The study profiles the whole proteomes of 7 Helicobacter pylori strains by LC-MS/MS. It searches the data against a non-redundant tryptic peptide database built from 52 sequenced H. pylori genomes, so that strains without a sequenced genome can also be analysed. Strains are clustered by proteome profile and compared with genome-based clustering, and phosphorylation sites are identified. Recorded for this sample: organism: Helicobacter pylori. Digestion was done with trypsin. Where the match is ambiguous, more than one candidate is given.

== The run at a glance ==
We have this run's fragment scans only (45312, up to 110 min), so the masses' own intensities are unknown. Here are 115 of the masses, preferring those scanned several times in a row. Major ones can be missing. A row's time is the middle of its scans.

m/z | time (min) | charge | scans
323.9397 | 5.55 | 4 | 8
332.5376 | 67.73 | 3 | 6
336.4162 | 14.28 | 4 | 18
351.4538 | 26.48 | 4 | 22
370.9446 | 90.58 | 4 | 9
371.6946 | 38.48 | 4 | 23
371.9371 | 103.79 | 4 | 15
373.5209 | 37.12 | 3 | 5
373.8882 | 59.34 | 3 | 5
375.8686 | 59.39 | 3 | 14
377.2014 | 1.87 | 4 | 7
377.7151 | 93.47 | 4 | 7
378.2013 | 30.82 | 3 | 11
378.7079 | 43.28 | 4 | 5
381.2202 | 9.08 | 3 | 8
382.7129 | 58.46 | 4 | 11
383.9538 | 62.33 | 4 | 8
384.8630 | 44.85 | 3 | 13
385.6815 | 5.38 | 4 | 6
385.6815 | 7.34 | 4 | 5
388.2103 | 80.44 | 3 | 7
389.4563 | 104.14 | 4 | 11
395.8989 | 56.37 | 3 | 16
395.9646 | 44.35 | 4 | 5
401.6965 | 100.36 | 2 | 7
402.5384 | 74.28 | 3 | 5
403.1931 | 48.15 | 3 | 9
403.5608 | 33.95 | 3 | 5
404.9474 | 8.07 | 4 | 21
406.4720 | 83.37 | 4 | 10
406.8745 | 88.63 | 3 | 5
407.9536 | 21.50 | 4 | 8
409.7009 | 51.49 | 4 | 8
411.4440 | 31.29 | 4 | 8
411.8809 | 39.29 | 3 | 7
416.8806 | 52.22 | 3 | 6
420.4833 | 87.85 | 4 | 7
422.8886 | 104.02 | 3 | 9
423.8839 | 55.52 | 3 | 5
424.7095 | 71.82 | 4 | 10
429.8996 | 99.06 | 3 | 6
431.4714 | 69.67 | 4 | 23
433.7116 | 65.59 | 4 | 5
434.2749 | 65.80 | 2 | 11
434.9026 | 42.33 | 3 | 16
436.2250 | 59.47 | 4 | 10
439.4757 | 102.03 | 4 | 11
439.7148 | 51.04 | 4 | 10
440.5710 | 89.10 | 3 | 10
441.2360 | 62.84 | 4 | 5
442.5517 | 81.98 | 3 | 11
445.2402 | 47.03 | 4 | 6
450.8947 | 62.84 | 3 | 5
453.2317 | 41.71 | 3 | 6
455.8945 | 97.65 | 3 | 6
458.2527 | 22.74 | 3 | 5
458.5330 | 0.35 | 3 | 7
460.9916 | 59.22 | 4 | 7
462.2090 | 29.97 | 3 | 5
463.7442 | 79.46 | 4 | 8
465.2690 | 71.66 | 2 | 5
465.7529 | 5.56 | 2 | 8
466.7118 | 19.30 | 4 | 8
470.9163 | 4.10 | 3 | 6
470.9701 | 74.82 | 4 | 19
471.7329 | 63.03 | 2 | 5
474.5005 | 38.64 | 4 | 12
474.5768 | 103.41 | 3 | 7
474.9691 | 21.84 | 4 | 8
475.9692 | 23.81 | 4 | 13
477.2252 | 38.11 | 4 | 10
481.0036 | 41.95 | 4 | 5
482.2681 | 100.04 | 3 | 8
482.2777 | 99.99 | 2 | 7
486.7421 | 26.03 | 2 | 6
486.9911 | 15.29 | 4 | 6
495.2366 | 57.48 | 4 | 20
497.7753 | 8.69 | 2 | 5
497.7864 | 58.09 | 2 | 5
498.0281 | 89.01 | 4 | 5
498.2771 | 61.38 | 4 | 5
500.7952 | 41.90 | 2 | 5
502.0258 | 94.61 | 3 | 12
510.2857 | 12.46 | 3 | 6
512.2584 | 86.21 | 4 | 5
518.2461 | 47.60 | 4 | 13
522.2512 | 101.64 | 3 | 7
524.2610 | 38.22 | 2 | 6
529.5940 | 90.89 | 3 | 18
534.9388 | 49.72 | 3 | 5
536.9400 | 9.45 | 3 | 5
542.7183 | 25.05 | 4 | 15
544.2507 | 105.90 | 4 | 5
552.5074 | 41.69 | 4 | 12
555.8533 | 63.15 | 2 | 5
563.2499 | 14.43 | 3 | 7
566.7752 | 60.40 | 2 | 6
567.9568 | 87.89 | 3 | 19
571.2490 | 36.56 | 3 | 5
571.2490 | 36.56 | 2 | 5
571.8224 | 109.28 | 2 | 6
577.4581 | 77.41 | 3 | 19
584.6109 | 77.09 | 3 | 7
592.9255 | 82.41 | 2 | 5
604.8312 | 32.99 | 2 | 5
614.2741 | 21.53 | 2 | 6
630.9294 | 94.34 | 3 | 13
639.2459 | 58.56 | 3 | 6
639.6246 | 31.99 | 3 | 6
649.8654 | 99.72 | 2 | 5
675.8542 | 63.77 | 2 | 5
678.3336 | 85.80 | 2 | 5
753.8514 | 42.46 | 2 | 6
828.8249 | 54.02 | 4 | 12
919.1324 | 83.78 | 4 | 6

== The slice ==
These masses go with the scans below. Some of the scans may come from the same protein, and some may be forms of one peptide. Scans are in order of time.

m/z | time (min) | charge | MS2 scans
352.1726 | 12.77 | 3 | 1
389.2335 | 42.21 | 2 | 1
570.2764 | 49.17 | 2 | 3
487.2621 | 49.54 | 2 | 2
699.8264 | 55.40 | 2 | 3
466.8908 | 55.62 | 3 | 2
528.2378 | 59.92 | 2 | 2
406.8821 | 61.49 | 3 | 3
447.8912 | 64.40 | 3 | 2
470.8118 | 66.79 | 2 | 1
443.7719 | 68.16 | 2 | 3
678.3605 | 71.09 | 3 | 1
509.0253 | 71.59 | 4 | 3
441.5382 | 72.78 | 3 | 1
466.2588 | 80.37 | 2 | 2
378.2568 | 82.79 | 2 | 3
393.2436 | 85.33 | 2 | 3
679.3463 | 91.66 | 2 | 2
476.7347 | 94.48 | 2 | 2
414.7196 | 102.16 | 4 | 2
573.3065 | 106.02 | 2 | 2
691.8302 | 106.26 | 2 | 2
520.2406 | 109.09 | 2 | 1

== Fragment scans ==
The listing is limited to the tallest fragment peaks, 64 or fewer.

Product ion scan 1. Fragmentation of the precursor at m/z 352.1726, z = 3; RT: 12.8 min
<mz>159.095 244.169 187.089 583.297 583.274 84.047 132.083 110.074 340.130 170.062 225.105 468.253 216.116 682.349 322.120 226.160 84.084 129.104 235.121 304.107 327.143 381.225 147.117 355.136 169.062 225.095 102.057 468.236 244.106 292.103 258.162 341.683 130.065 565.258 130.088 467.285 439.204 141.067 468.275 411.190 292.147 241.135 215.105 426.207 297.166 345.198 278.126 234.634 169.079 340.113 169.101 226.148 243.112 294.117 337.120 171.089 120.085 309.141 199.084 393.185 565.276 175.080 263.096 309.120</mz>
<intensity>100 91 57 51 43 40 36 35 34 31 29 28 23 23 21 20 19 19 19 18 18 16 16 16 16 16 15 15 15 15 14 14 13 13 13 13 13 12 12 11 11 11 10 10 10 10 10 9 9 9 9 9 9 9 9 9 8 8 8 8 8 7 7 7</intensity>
Fragment assignments: y2 at 244.169, y3 at 381.225, y4 at 468.253, y4++ at 234.634, y5 at 583.274, y5++ at 292.147, y6 at 682.349, y6++ at 341.683, y1-H2O at 129.104, y1-NH3 at 130.088, y5-H2O at 565.276, y7-NH3++ at 426.207, b2-H2O at 169.062, b3-H2O at 355.136, Imm-H at 110.074
Best hit: EGWVDSHPK
Match probability: 99%

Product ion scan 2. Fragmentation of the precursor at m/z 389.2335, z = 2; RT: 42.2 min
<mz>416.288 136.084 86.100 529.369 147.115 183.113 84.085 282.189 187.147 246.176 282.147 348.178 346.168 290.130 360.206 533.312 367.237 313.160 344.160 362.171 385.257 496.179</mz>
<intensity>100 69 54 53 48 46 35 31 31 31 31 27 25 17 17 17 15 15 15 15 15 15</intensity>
Fragment assignments: y1 at 147.115, y4 at 416.288, y5 at 529.369, b3 at 362.171, b3-H2O at 344.160
Best hit: M(ox)TIGLVK
Match probability: 90%

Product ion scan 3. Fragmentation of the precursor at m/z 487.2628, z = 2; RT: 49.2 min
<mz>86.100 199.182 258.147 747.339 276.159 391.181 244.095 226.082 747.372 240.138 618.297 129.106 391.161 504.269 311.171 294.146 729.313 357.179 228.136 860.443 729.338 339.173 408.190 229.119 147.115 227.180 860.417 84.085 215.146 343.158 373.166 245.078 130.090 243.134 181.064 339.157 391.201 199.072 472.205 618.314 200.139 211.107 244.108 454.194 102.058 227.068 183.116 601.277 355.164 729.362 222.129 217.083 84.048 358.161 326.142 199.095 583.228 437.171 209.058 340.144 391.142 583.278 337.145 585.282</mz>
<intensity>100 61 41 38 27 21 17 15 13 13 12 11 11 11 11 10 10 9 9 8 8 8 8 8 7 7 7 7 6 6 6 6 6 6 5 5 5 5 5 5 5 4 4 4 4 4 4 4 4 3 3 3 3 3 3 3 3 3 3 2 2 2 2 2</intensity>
Fragment assignments: y1 at 147.115, y2 at 276.159, y3 at 391.181, y4 at 504.269, y5 at 618.314, y6 at 747.339, y7 at 860.443, b2 at 227.180, y1-NH3 at 130.090, y2-H2O at 258.147, y3-H2O at 373.166, y5-NH3 at 601.277, y6-H2O at 729.338, a2 at 199.182, IEN internal at 357.179, LDE internal at 358.161, ENLD internal at 472.205
Best hit: LIENLDEK
Match probability: 99%

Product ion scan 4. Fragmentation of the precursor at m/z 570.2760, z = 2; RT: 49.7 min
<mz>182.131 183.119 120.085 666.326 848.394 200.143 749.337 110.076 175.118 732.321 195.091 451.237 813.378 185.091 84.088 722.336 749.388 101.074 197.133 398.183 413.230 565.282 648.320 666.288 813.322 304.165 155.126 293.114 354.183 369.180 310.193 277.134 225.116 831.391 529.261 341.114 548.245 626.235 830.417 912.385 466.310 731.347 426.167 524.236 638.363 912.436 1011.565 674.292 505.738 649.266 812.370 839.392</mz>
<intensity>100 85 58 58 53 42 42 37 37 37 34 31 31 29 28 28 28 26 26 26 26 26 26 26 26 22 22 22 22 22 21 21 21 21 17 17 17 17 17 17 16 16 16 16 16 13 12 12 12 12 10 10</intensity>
Fragment assignments: y1 at 175.118, y2 at 304.165, y3 at 451.237, y4 at 565.282, y5 at 666.326, y6 at 813.378, y7 at 912.436, y4-NH3 at 548.245, y5-H2O at 648.320, y6-H2O++ at 398.183, a1 at 101.074, a2 at 200.143
Best hit: QVVM(ox)TNFER
Match probability: 99%

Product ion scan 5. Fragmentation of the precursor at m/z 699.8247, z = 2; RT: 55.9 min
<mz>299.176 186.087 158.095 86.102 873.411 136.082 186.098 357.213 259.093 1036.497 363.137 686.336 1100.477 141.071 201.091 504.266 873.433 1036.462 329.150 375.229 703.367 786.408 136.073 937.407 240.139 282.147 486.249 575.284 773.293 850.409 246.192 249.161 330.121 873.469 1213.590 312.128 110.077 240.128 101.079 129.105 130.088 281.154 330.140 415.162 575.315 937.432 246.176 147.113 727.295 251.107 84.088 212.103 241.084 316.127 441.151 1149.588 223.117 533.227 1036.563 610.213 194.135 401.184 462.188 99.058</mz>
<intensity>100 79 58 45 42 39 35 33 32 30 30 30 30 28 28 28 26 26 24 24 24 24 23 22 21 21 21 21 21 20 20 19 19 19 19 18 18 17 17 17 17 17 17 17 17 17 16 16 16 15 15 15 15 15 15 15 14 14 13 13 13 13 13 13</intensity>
Fragment assignments: y1 at 147.113, y3 at 375.229, y4 at 504.266, y5 at 575.315, y6 at 703.367, y7 at 850.409, y8 at 937.432, y9 at 1100.477, y10 at 1213.590, b2 at 186.087, b3 at 299.176, y1-NH3 at 130.088, y3-H2O at 357.213, y4-H2O at 486.249, y6-NH3 at 686.336, y7-CH4SO at 786.408, y8-CH4SO at 873.433, y9-CH4SO at 1036.497, y10-CH4SO at 1149.588, b3-NH3 at 282.147, a2 at 158.095, QAE internal at 329.150, SM(ox)Q internal at 363.137, Imm-Y at 136.073
Best hit: NALYSM(ox)QAEEVK
Match probability: 99%

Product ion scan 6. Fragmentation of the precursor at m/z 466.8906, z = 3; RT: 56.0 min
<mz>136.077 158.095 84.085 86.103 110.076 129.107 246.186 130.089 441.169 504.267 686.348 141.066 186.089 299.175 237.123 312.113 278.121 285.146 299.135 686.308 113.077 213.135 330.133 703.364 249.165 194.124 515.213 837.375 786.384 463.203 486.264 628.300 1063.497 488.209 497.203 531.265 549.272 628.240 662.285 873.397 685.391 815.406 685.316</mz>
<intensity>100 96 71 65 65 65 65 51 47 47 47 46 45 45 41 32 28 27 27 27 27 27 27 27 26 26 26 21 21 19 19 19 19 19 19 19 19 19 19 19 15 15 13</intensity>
The same neutral mass as scan 5, at another charge and at about the same time. The peaks in common include scan 5's b2, b3, y4 and y6.
Fragment assignments: y2 at 246.186, y4 at 504.267, y6 at 703.364, b2 at 186.089, b3 at 299.175, b5 at 549.272, y1-NH3 at 130.089, y4-H2O at 486.264, y6-NH3 at 686.348, b5-H2O at 531.265, a2 at 158.095, AEE internal at 330.133, Imm-Y at 136.077
Best hit: NALYSM(ox)QAEEVK
Match probability: 90%

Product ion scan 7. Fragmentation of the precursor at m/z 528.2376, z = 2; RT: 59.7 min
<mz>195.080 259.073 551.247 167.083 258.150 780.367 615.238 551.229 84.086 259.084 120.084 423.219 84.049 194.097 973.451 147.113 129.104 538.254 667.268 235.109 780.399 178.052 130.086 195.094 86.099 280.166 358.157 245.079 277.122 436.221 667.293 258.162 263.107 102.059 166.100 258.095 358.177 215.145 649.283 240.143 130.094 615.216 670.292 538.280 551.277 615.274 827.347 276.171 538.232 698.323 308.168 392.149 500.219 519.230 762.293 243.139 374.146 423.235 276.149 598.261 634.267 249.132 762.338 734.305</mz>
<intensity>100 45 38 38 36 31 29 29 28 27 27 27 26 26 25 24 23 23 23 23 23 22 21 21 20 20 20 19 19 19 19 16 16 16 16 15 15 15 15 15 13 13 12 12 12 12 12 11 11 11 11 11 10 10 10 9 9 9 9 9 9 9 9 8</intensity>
Fragment assignments: y1 at 147.113, y3 at 423.219, y4 at 538.254, y5 at 667.293, y6 at 780.367, y1-H2O at 129.104, y1-NH3 at 130.086, y2-H2O at 258.150, y5-H2O at 649.283, b2-H2O at 258.095, b2-NH3 at 259.073, b4-H2O at 500.219, b5-H2O at 615.238, prec-H2O++ at 519.230, Imm-L/I at 86.099
Best hit: QM(ox)LEDFEK
Match probability: 99%

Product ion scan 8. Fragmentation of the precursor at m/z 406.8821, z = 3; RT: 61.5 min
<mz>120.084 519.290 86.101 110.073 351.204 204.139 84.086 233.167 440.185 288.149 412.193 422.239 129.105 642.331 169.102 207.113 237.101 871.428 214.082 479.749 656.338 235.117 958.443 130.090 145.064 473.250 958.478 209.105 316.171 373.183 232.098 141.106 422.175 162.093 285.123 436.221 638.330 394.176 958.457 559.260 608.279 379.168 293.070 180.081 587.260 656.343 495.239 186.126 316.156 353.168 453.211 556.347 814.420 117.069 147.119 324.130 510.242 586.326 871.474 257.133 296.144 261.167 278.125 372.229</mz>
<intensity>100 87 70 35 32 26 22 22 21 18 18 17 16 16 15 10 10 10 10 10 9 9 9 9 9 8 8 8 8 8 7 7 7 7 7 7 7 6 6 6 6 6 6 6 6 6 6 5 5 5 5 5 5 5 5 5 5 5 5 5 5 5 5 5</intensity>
Fragment assignments: y3 at 351.204, y4 at 422.239, y5 at 519.290, y6 at 656.343, y8 at 814.420, y9 at 871.428, y9++ at 436.221, y10 at 958.478, y10++ at 479.749, a2 at 233.167, PAFG internal at 373.183, Imm-H at 110.073
Best hit: IFSGSAHPAFGK
Match probability: 99%

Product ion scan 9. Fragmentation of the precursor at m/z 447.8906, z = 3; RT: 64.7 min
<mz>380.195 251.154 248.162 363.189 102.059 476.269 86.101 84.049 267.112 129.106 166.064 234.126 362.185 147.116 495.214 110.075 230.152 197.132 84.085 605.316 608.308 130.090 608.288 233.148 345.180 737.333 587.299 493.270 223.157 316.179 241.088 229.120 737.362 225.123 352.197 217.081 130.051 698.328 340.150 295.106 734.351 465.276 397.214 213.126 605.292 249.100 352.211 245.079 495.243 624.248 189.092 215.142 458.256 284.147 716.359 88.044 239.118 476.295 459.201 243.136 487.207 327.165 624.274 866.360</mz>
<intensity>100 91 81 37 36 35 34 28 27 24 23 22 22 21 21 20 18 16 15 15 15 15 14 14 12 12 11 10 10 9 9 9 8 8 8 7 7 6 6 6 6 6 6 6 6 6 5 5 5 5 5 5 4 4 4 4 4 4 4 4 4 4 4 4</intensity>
Fragment assignments: y2 at 248.162, y3 at 363.189, y4 at 476.269, y5 at 605.316, y6 at 734.351, b2 at 251.154, b3 at 380.195, b4 at 493.270, b5 at 608.308, b6 at 737.333, y2-H2O at 230.152, y3-H2O at 345.180, y4-H2O at 458.256, y5-H2O at 587.299, y6-H2O at 716.359, b3-H2O at 362.185, a2 at 223.157, a3 at 352.197, EI-CO internal at 215.142, DT internal at 217.081, EI-H2O internal at 225.123, ID internal at 229.120, EI internal at 243.136, DE internal at 245.079, HE-H2O internal at 249.100, HE internal at 267.112, EIDE internal at 487.207
Best hit: IHEIDEELDTK
Match probability: 99%

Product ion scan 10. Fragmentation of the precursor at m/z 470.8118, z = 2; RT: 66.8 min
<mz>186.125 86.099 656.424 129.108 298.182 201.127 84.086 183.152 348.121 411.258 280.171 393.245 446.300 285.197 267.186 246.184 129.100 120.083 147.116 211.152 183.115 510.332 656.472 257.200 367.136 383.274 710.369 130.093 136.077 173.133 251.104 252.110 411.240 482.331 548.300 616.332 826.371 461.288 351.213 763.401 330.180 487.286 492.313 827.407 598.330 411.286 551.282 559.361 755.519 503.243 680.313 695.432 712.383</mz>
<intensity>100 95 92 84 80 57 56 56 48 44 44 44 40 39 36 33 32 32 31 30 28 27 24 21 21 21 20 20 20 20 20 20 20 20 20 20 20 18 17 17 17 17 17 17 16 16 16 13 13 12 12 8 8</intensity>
Fragment assignments: y1 at 147.116, y2 at 246.184, y4 at 446.300, y6 at 656.424, y7 at 755.519, b2 at 186.125, b3 at 285.197, b7 at 695.432, b3-H2O at 267.186, b4-NH3++ at 183.115, a3 at 257.200, PLSLV internal at 510.332, Imm-L/I at 86.099
Best hit: GKVPLSLVK
Match probability: 50%
Not ruled out: GKVPISLVK (confidence 50%)

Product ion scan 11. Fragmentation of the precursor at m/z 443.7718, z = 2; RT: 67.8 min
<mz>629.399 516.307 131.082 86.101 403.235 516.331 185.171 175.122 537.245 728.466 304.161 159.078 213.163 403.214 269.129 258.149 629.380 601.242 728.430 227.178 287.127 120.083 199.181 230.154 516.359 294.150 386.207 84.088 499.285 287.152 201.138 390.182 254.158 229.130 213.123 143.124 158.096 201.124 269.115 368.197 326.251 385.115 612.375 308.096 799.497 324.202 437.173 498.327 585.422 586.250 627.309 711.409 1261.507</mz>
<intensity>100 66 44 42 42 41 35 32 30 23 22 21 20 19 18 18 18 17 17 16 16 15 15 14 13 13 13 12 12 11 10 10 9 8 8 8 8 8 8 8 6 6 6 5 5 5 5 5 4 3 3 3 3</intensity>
Fragment assignments: y1 at 175.122, y2 at 304.161, y3 at 403.235, y4 at 516.307, y5 at 629.399, y6 at 728.466, y7 at 799.497, b2 at 159.078, b3 at 258.149, y3-NH3 at 386.207, y4-NH3 at 499.285, y5-NH3 at 612.375, a2 at 131.082, a3 at 230.154, IL-CO internal at 199.181, IL internal at 227.178
Best hit: SAVILVER
Match probability: 99%

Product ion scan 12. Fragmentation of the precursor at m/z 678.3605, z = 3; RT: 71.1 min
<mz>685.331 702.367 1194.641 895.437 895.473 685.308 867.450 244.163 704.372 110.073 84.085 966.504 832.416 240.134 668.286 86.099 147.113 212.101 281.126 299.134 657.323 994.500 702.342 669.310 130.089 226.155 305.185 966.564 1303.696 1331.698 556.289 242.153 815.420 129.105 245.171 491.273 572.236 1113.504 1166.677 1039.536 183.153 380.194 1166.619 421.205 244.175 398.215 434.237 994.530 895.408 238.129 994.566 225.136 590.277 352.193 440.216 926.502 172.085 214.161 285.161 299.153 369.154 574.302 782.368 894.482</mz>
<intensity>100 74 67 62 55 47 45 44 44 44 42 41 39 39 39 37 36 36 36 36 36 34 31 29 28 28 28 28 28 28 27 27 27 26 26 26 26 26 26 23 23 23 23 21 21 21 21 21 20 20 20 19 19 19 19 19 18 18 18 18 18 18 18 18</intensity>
Fragment assignments: y1 at 147.113, y3 at 305.185, y5 at 491.273, y7 at 702.367, y10 at 1039.536, b6 at 556.289, b7 at 685.331, b8 at 782.368, b9 at 895.473, b10 at 994.530, b12 at 1194.641, b13 at 1331.698, b16++ at 815.420, y1-NH3 at 130.089, y17-H2O++ at 894.482, PNS-H2O internal at 281.126, PNS internal at 299.134, Imm-L/I at 86.099, Imm-H at 110.073
Best hit: LGGDRGEPIVISHPNSVSAK
Match probability: 99%

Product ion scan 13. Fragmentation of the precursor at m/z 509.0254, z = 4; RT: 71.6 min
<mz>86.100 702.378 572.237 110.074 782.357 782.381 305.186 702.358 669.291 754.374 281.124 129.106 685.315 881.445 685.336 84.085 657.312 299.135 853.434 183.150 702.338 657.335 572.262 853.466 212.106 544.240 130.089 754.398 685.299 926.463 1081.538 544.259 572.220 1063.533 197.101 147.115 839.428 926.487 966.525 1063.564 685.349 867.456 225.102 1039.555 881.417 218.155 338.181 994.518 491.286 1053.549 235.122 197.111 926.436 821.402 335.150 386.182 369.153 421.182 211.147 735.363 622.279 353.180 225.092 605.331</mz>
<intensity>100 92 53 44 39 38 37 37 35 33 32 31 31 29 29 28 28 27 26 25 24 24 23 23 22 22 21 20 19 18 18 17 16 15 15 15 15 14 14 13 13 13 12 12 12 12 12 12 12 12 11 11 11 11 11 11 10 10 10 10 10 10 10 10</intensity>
The same neutral mass as scan 12, in a different charge state. The peaks in common include scan 12's b7, b8, b10, y1, y3, y7 and y10.
Fragment assignments: y1 at 147.115, y3 at 305.186, y5 at 491.286, y6 at 605.331, y7 at 702.378, y8 at 839.428, y9 at 926.463, y10 at 1039.555, b7 at 685.336, b8 at 782.381, b10 at 994.518, y1-NH3 at 130.089, y7-NH3 at 685.349, a7 at 657.335, PNS-H2O internal at 281.124, PNS internal at 299.135, ISH internal at 338.181, GGDR internal at 386.182, Imm-H at 110.074
Best hit: LGGDRGEPIVISHPNSVSAK
Match probability: 99%

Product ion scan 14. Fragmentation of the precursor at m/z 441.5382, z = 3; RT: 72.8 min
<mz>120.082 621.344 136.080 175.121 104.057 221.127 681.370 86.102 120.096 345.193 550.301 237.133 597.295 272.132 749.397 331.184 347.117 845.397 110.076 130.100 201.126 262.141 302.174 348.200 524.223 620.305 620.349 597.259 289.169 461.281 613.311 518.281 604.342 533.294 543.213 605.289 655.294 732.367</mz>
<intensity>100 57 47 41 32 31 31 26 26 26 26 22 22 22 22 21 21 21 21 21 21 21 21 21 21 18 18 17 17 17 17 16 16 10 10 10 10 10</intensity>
Fragment assignments: -
Best hit: not identified

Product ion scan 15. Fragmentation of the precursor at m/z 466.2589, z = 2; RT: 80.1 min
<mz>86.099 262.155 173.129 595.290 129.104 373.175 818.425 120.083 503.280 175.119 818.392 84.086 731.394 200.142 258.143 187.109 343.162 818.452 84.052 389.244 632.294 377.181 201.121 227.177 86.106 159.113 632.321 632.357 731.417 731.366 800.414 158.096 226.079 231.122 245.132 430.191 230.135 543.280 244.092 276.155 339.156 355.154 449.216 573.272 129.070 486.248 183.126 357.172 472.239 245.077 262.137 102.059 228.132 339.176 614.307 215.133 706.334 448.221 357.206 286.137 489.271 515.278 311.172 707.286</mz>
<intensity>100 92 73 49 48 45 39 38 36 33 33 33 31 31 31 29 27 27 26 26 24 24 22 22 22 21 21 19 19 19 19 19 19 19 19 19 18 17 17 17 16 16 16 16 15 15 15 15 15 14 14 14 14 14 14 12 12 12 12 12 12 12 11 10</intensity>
Fragment assignments: y2 at 276.155, y3 at 389.244, y4 at 503.280, y5 at 632.321, y6 at 731.394, y7 at 818.425, b2 at 201.121, b5 at 543.280, y2-H2O at 258.143, y4-NH3 at 486.248, y5-H2O at 614.307, y7-H2O at 800.414, a2 at 173.129, VEN internal at 343.162, SVEN internal at 430.191, Imm-L/I at 86.099
Best hit: LSVENLEK
Match probability: 99%

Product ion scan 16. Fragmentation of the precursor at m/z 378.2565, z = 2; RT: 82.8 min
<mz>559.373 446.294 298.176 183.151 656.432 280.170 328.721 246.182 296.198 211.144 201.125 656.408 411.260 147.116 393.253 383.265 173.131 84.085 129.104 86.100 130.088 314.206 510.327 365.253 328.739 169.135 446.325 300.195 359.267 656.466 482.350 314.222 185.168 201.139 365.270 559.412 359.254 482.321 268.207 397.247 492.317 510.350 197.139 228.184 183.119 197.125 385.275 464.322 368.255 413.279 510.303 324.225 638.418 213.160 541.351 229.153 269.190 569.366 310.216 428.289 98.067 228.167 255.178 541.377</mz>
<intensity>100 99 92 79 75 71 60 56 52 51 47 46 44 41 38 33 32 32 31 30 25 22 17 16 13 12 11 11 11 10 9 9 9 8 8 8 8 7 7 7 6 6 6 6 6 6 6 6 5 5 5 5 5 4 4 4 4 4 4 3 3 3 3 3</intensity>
Fragment assignments: y2 at 246.182, y3 at 359.267, y4 at 446.294, y5 at 559.373, y6 at 656.432, y6++ at 328.721, b2 at 197.125, b3 at 310.216, b4 at 397.247, b5 at 510.327, y1-NH3 at 130.088, y2-NH3 at 229.153, y4-H2O at 428.289, y5-H2O at 541.377, y6-H2O at 638.418, b5-H2O at 492.317, a2 at 169.135, LSL-H2O internal at 296.198, PLS internal at 298.176, LSL internal at 314.206, PLSL internal at 411.260
Best hit: VPLSLVK
Match probability: 50%
Not ruled out: VPISLVK (confidence 50%)

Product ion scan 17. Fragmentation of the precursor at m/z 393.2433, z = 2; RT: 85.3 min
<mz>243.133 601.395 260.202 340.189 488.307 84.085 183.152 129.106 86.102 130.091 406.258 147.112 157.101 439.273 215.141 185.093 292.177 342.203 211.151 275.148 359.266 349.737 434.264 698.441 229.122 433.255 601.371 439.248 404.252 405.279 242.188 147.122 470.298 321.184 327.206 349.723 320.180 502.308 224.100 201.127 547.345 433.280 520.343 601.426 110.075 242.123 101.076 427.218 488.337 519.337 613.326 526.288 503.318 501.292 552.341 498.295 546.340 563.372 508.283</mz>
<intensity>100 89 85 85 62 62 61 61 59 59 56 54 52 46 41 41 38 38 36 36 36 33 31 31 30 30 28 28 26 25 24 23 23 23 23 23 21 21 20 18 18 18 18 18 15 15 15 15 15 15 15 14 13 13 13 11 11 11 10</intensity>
Fragment assignments: y1 at 147.112, y2 at 260.202, y3 at 359.266, y4 at 488.307, y5 at 601.395, y6 at 698.441, y6++ at 349.723, b2 at 185.093, b4 at 427.218, b5 at 526.288, y2-H2O at 242.188, y4-H2O at 470.298, b5-H2O at 508.283, a5 at 498.295, PLE internal at 340.189, LEV internal at 342.203, PLEVL internal at 552.341
Best hit: SPLEVLK
Match probability: 80%
Not ruled out: SPLEVIK (confidence 20%)

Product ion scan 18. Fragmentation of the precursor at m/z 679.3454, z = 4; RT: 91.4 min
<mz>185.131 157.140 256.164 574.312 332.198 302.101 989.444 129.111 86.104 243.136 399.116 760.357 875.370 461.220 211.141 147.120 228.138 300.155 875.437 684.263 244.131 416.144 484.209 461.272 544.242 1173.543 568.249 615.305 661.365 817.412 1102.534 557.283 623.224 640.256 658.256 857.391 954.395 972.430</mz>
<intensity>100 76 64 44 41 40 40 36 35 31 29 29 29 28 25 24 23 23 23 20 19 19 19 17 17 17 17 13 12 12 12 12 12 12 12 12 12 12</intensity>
Fragment assignments: y9 at 1102.534, y20++ at 1173.543, b2 at 185.131, b3 at 256.164, b16++ at 875.437
Best hit: LAALGVVDSEIMHEFHANDLEYLK
Match probability: 40%

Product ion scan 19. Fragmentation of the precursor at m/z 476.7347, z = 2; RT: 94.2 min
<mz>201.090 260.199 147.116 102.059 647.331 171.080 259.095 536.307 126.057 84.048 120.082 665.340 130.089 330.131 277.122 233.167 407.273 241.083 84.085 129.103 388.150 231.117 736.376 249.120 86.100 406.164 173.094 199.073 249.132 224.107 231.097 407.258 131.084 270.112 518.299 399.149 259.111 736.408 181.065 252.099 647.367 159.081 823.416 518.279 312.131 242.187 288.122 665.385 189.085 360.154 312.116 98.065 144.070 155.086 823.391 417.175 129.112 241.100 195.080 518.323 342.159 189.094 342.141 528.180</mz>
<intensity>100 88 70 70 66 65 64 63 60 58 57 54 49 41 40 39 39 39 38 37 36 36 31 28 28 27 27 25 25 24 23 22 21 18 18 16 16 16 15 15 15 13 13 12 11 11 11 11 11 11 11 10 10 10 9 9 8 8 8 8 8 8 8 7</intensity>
Fragment assignments: y2 at 260.199, y3 at 407.258, y4 at 536.307, y5 at 665.340, y6 at 736.376, y7 at 823.416, b3 at 288.122, y1-H2O at 129.103, y1-NH3 at 130.089, y2-H2O at 242.187, y4-H2O at 518.299, y5-H2O at 647.331, b2-H2O at 199.073, b3-H2O at 270.112, b4-H2O at 399.149, a2 at 189.085, Imm-F at 120.082
Best hit: ESAEEFLK
Match probability: 99%

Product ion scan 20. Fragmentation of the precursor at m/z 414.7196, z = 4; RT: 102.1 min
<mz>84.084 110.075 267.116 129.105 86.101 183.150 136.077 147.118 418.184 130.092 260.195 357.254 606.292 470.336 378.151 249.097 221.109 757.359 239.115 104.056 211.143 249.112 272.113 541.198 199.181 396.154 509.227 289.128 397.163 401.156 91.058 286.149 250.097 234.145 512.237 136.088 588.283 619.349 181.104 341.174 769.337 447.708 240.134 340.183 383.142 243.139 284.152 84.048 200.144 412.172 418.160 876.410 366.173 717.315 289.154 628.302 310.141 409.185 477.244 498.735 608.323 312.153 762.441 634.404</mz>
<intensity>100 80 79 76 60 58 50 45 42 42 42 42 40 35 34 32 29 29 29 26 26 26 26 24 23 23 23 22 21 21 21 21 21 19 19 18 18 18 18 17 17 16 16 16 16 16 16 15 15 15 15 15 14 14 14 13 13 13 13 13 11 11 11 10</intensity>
Fragment assignments: y2 at 260.195, y4 at 470.336, y6 at 762.441, b2 at 289.128, b5 at 628.302, b6 at 757.359, b7++ at 447.708, b8++ at 512.237, b3-NH3 at 401.156, b4-H2O++ at 249.112, b7-H2O at 876.410, Imm-Y at 136.077
Best hit: C(cam)KEPLEHEYPLLK
Match probability: 98%

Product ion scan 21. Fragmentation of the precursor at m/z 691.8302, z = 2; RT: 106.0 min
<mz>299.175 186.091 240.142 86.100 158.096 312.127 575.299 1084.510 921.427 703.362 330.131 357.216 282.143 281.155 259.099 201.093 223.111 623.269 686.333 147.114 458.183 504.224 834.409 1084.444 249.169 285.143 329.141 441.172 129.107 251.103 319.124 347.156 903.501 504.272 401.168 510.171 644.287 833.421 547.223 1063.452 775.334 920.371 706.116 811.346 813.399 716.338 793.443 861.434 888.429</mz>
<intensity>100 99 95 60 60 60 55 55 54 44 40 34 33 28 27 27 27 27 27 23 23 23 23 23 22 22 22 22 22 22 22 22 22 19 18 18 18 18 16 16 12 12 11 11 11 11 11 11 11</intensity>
Relative to scan 5, this peptide measures about 15.99 Da lighter. The peaks in common include that scan's b2, b3, y1, y4 and y6. Shifted by that mass: that scan's y7 to 834.409, y8 to 921.427, y9 to 1084.510.
Fragment assignments: y1 at 147.114, y4 at 504.272, y5 at 575.299, y6 at 703.362, y7 at 834.409, y8 at 921.427, y9 at 1084.510, b2 at 186.091, b3 at 299.175, y3-H2O at 357.216, y6-NH3 at 686.333, b3-NH3 at 282.143, a2 at 158.096, AEE internal at 330.131, Imm-L/I at 86.100
Best hit: NALYSMQAEEVK
Match probability: 99%

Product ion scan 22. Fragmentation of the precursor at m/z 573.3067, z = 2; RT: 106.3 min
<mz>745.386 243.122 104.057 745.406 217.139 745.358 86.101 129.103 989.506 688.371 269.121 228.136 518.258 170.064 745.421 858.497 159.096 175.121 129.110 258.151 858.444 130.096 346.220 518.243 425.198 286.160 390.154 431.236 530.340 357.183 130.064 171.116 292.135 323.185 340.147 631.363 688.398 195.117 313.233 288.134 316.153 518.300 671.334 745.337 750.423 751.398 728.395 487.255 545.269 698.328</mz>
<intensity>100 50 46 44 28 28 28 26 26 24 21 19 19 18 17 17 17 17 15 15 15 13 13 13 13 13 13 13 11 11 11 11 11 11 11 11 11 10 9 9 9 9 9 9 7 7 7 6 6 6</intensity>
Fragment assignments: y1 at 175.121, y4 at 431.236, y6 at 631.363, y7 at 688.371, y8 at 745.386, y10 at 989.506, b3 at 288.134, y3-NH3 at 357.183, a2 at 129.103, LGG internal at 228.136
Best hit: GVMLGGLSGAQR
Match probability: 99%

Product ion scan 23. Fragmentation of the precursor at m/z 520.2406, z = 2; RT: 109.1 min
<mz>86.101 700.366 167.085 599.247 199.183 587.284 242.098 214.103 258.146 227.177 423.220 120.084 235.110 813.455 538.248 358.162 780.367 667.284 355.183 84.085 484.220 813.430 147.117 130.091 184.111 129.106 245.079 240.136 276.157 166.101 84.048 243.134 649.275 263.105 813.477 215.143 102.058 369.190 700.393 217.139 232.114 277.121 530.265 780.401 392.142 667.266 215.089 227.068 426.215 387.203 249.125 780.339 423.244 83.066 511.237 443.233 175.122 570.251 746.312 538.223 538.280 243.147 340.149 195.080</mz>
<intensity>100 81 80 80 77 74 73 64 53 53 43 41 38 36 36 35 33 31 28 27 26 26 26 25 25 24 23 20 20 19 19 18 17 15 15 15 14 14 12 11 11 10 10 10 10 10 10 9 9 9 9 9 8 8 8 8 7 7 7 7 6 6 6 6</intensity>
Relative to scan 7, the neutral mass is about 15.99 Da lighter. The peaks in common include scan 7's y3, y4, y5 and y6.
Fragment assignments: y2 at 276.157, y3 at 423.220, y4 at 538.248, y5 at 667.284, y6 at 780.367, y2-H2O at 258.146, y5-H2O at 649.275, b2-H2O at 242.098, b3-H2O at 355.183, b4-H2O at 484.220, b5-H2O at 599.247, b6-H2O at 746.312, a2 at 232.114, prec-H2O++ at 511.237, EDF internal at 392.142
Best hit: QMLEDFEK
Match probability: 99%

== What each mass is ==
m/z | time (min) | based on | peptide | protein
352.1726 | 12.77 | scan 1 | EGWVDSHPK | M3 family oligoendopeptidase (A0ABD7CBI4)
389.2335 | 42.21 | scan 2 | M(ox)TIGLVK | Alanine dehydrogenase 1 (A0AB36KHG9)
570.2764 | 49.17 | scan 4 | QVVM(ox)TNFER | M3 family oligoendopeptidase (A0ABD7CBI4)
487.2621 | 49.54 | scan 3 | LIENLDEK | tig
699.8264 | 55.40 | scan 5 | NALYSM(ox)QAEEVK | tig
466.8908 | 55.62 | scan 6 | NALYSM(ox)QAEEVK | tig
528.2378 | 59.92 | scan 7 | QM(ox)LEDFEK | tig
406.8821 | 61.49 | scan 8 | IFSGSAHPAFGK | prs
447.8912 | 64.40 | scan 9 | IHEIDEELDTK | M3 family oligoendopeptidase (A0ABD7CBI4)
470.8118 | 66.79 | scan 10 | GKVPLSLVK (I or L uncertain) | tig
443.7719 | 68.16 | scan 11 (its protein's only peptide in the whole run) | SAVILVER | rpsQ (rests on one peptide)
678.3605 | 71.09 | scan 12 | LGGDRGEPIVISHPNSVSAK | Iron-sulfur cluster carrier protein (A0A7K1NY86)
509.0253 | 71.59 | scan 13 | LGGDRGEPIVISHPNSVSAK | Iron-sulfur cluster carrier protein (A0A7K1NY86)
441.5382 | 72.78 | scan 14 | no label | -
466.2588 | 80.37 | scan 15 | LSVENLEK | a variant or close relative of tig
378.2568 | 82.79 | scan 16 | VPLSLVK (I or L uncertain) | tig
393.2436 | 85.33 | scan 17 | SPLEVLK (I or L uncertain) | Alanine dehydrogenase 1 (A0AB36KHG9)
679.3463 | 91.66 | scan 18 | LAALGVVDSEIMHEFHANDLEYLK (only a guess) | -
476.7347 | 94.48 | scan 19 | ESAEEFLK | M3 family oligoendopeptidase (A0ABD7CBI4)
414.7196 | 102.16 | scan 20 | C(cam)KEPLEHEYPLLK | Alanine dehydrogenase 1 (A0AB36KHG9)
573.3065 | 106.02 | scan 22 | GVMLGGLSGAQR | Alanine dehydrogenase 1 (A0AB36KHG9)
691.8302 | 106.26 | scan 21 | NALYSMQAEEVK | tig
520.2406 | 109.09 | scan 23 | QMLEDFEK | tig

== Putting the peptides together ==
- Scans 1, 4, 9 and 19: 4 peptides of M3 family oligoendopeptidase (HGK51_02270, A0ABD7CBI4). These scans cover residues 16-23, 324-332, 436-444 and 446-456 of its 578 residues.
- Scans 2, 17, 20 and 22: 4 peptides of Alanine dehydrogenase 1 (B0X41_01790, A0AB36KHG9). These scans cover residues 1-7, 72-84, 160-171 and 372-378 of its 380 residues.
- Scans 3, 5, 6, 7, 10, 15, 16, 21 and 23: 6 peptides of Trigger factor (tig, P56420) or of its close relatives.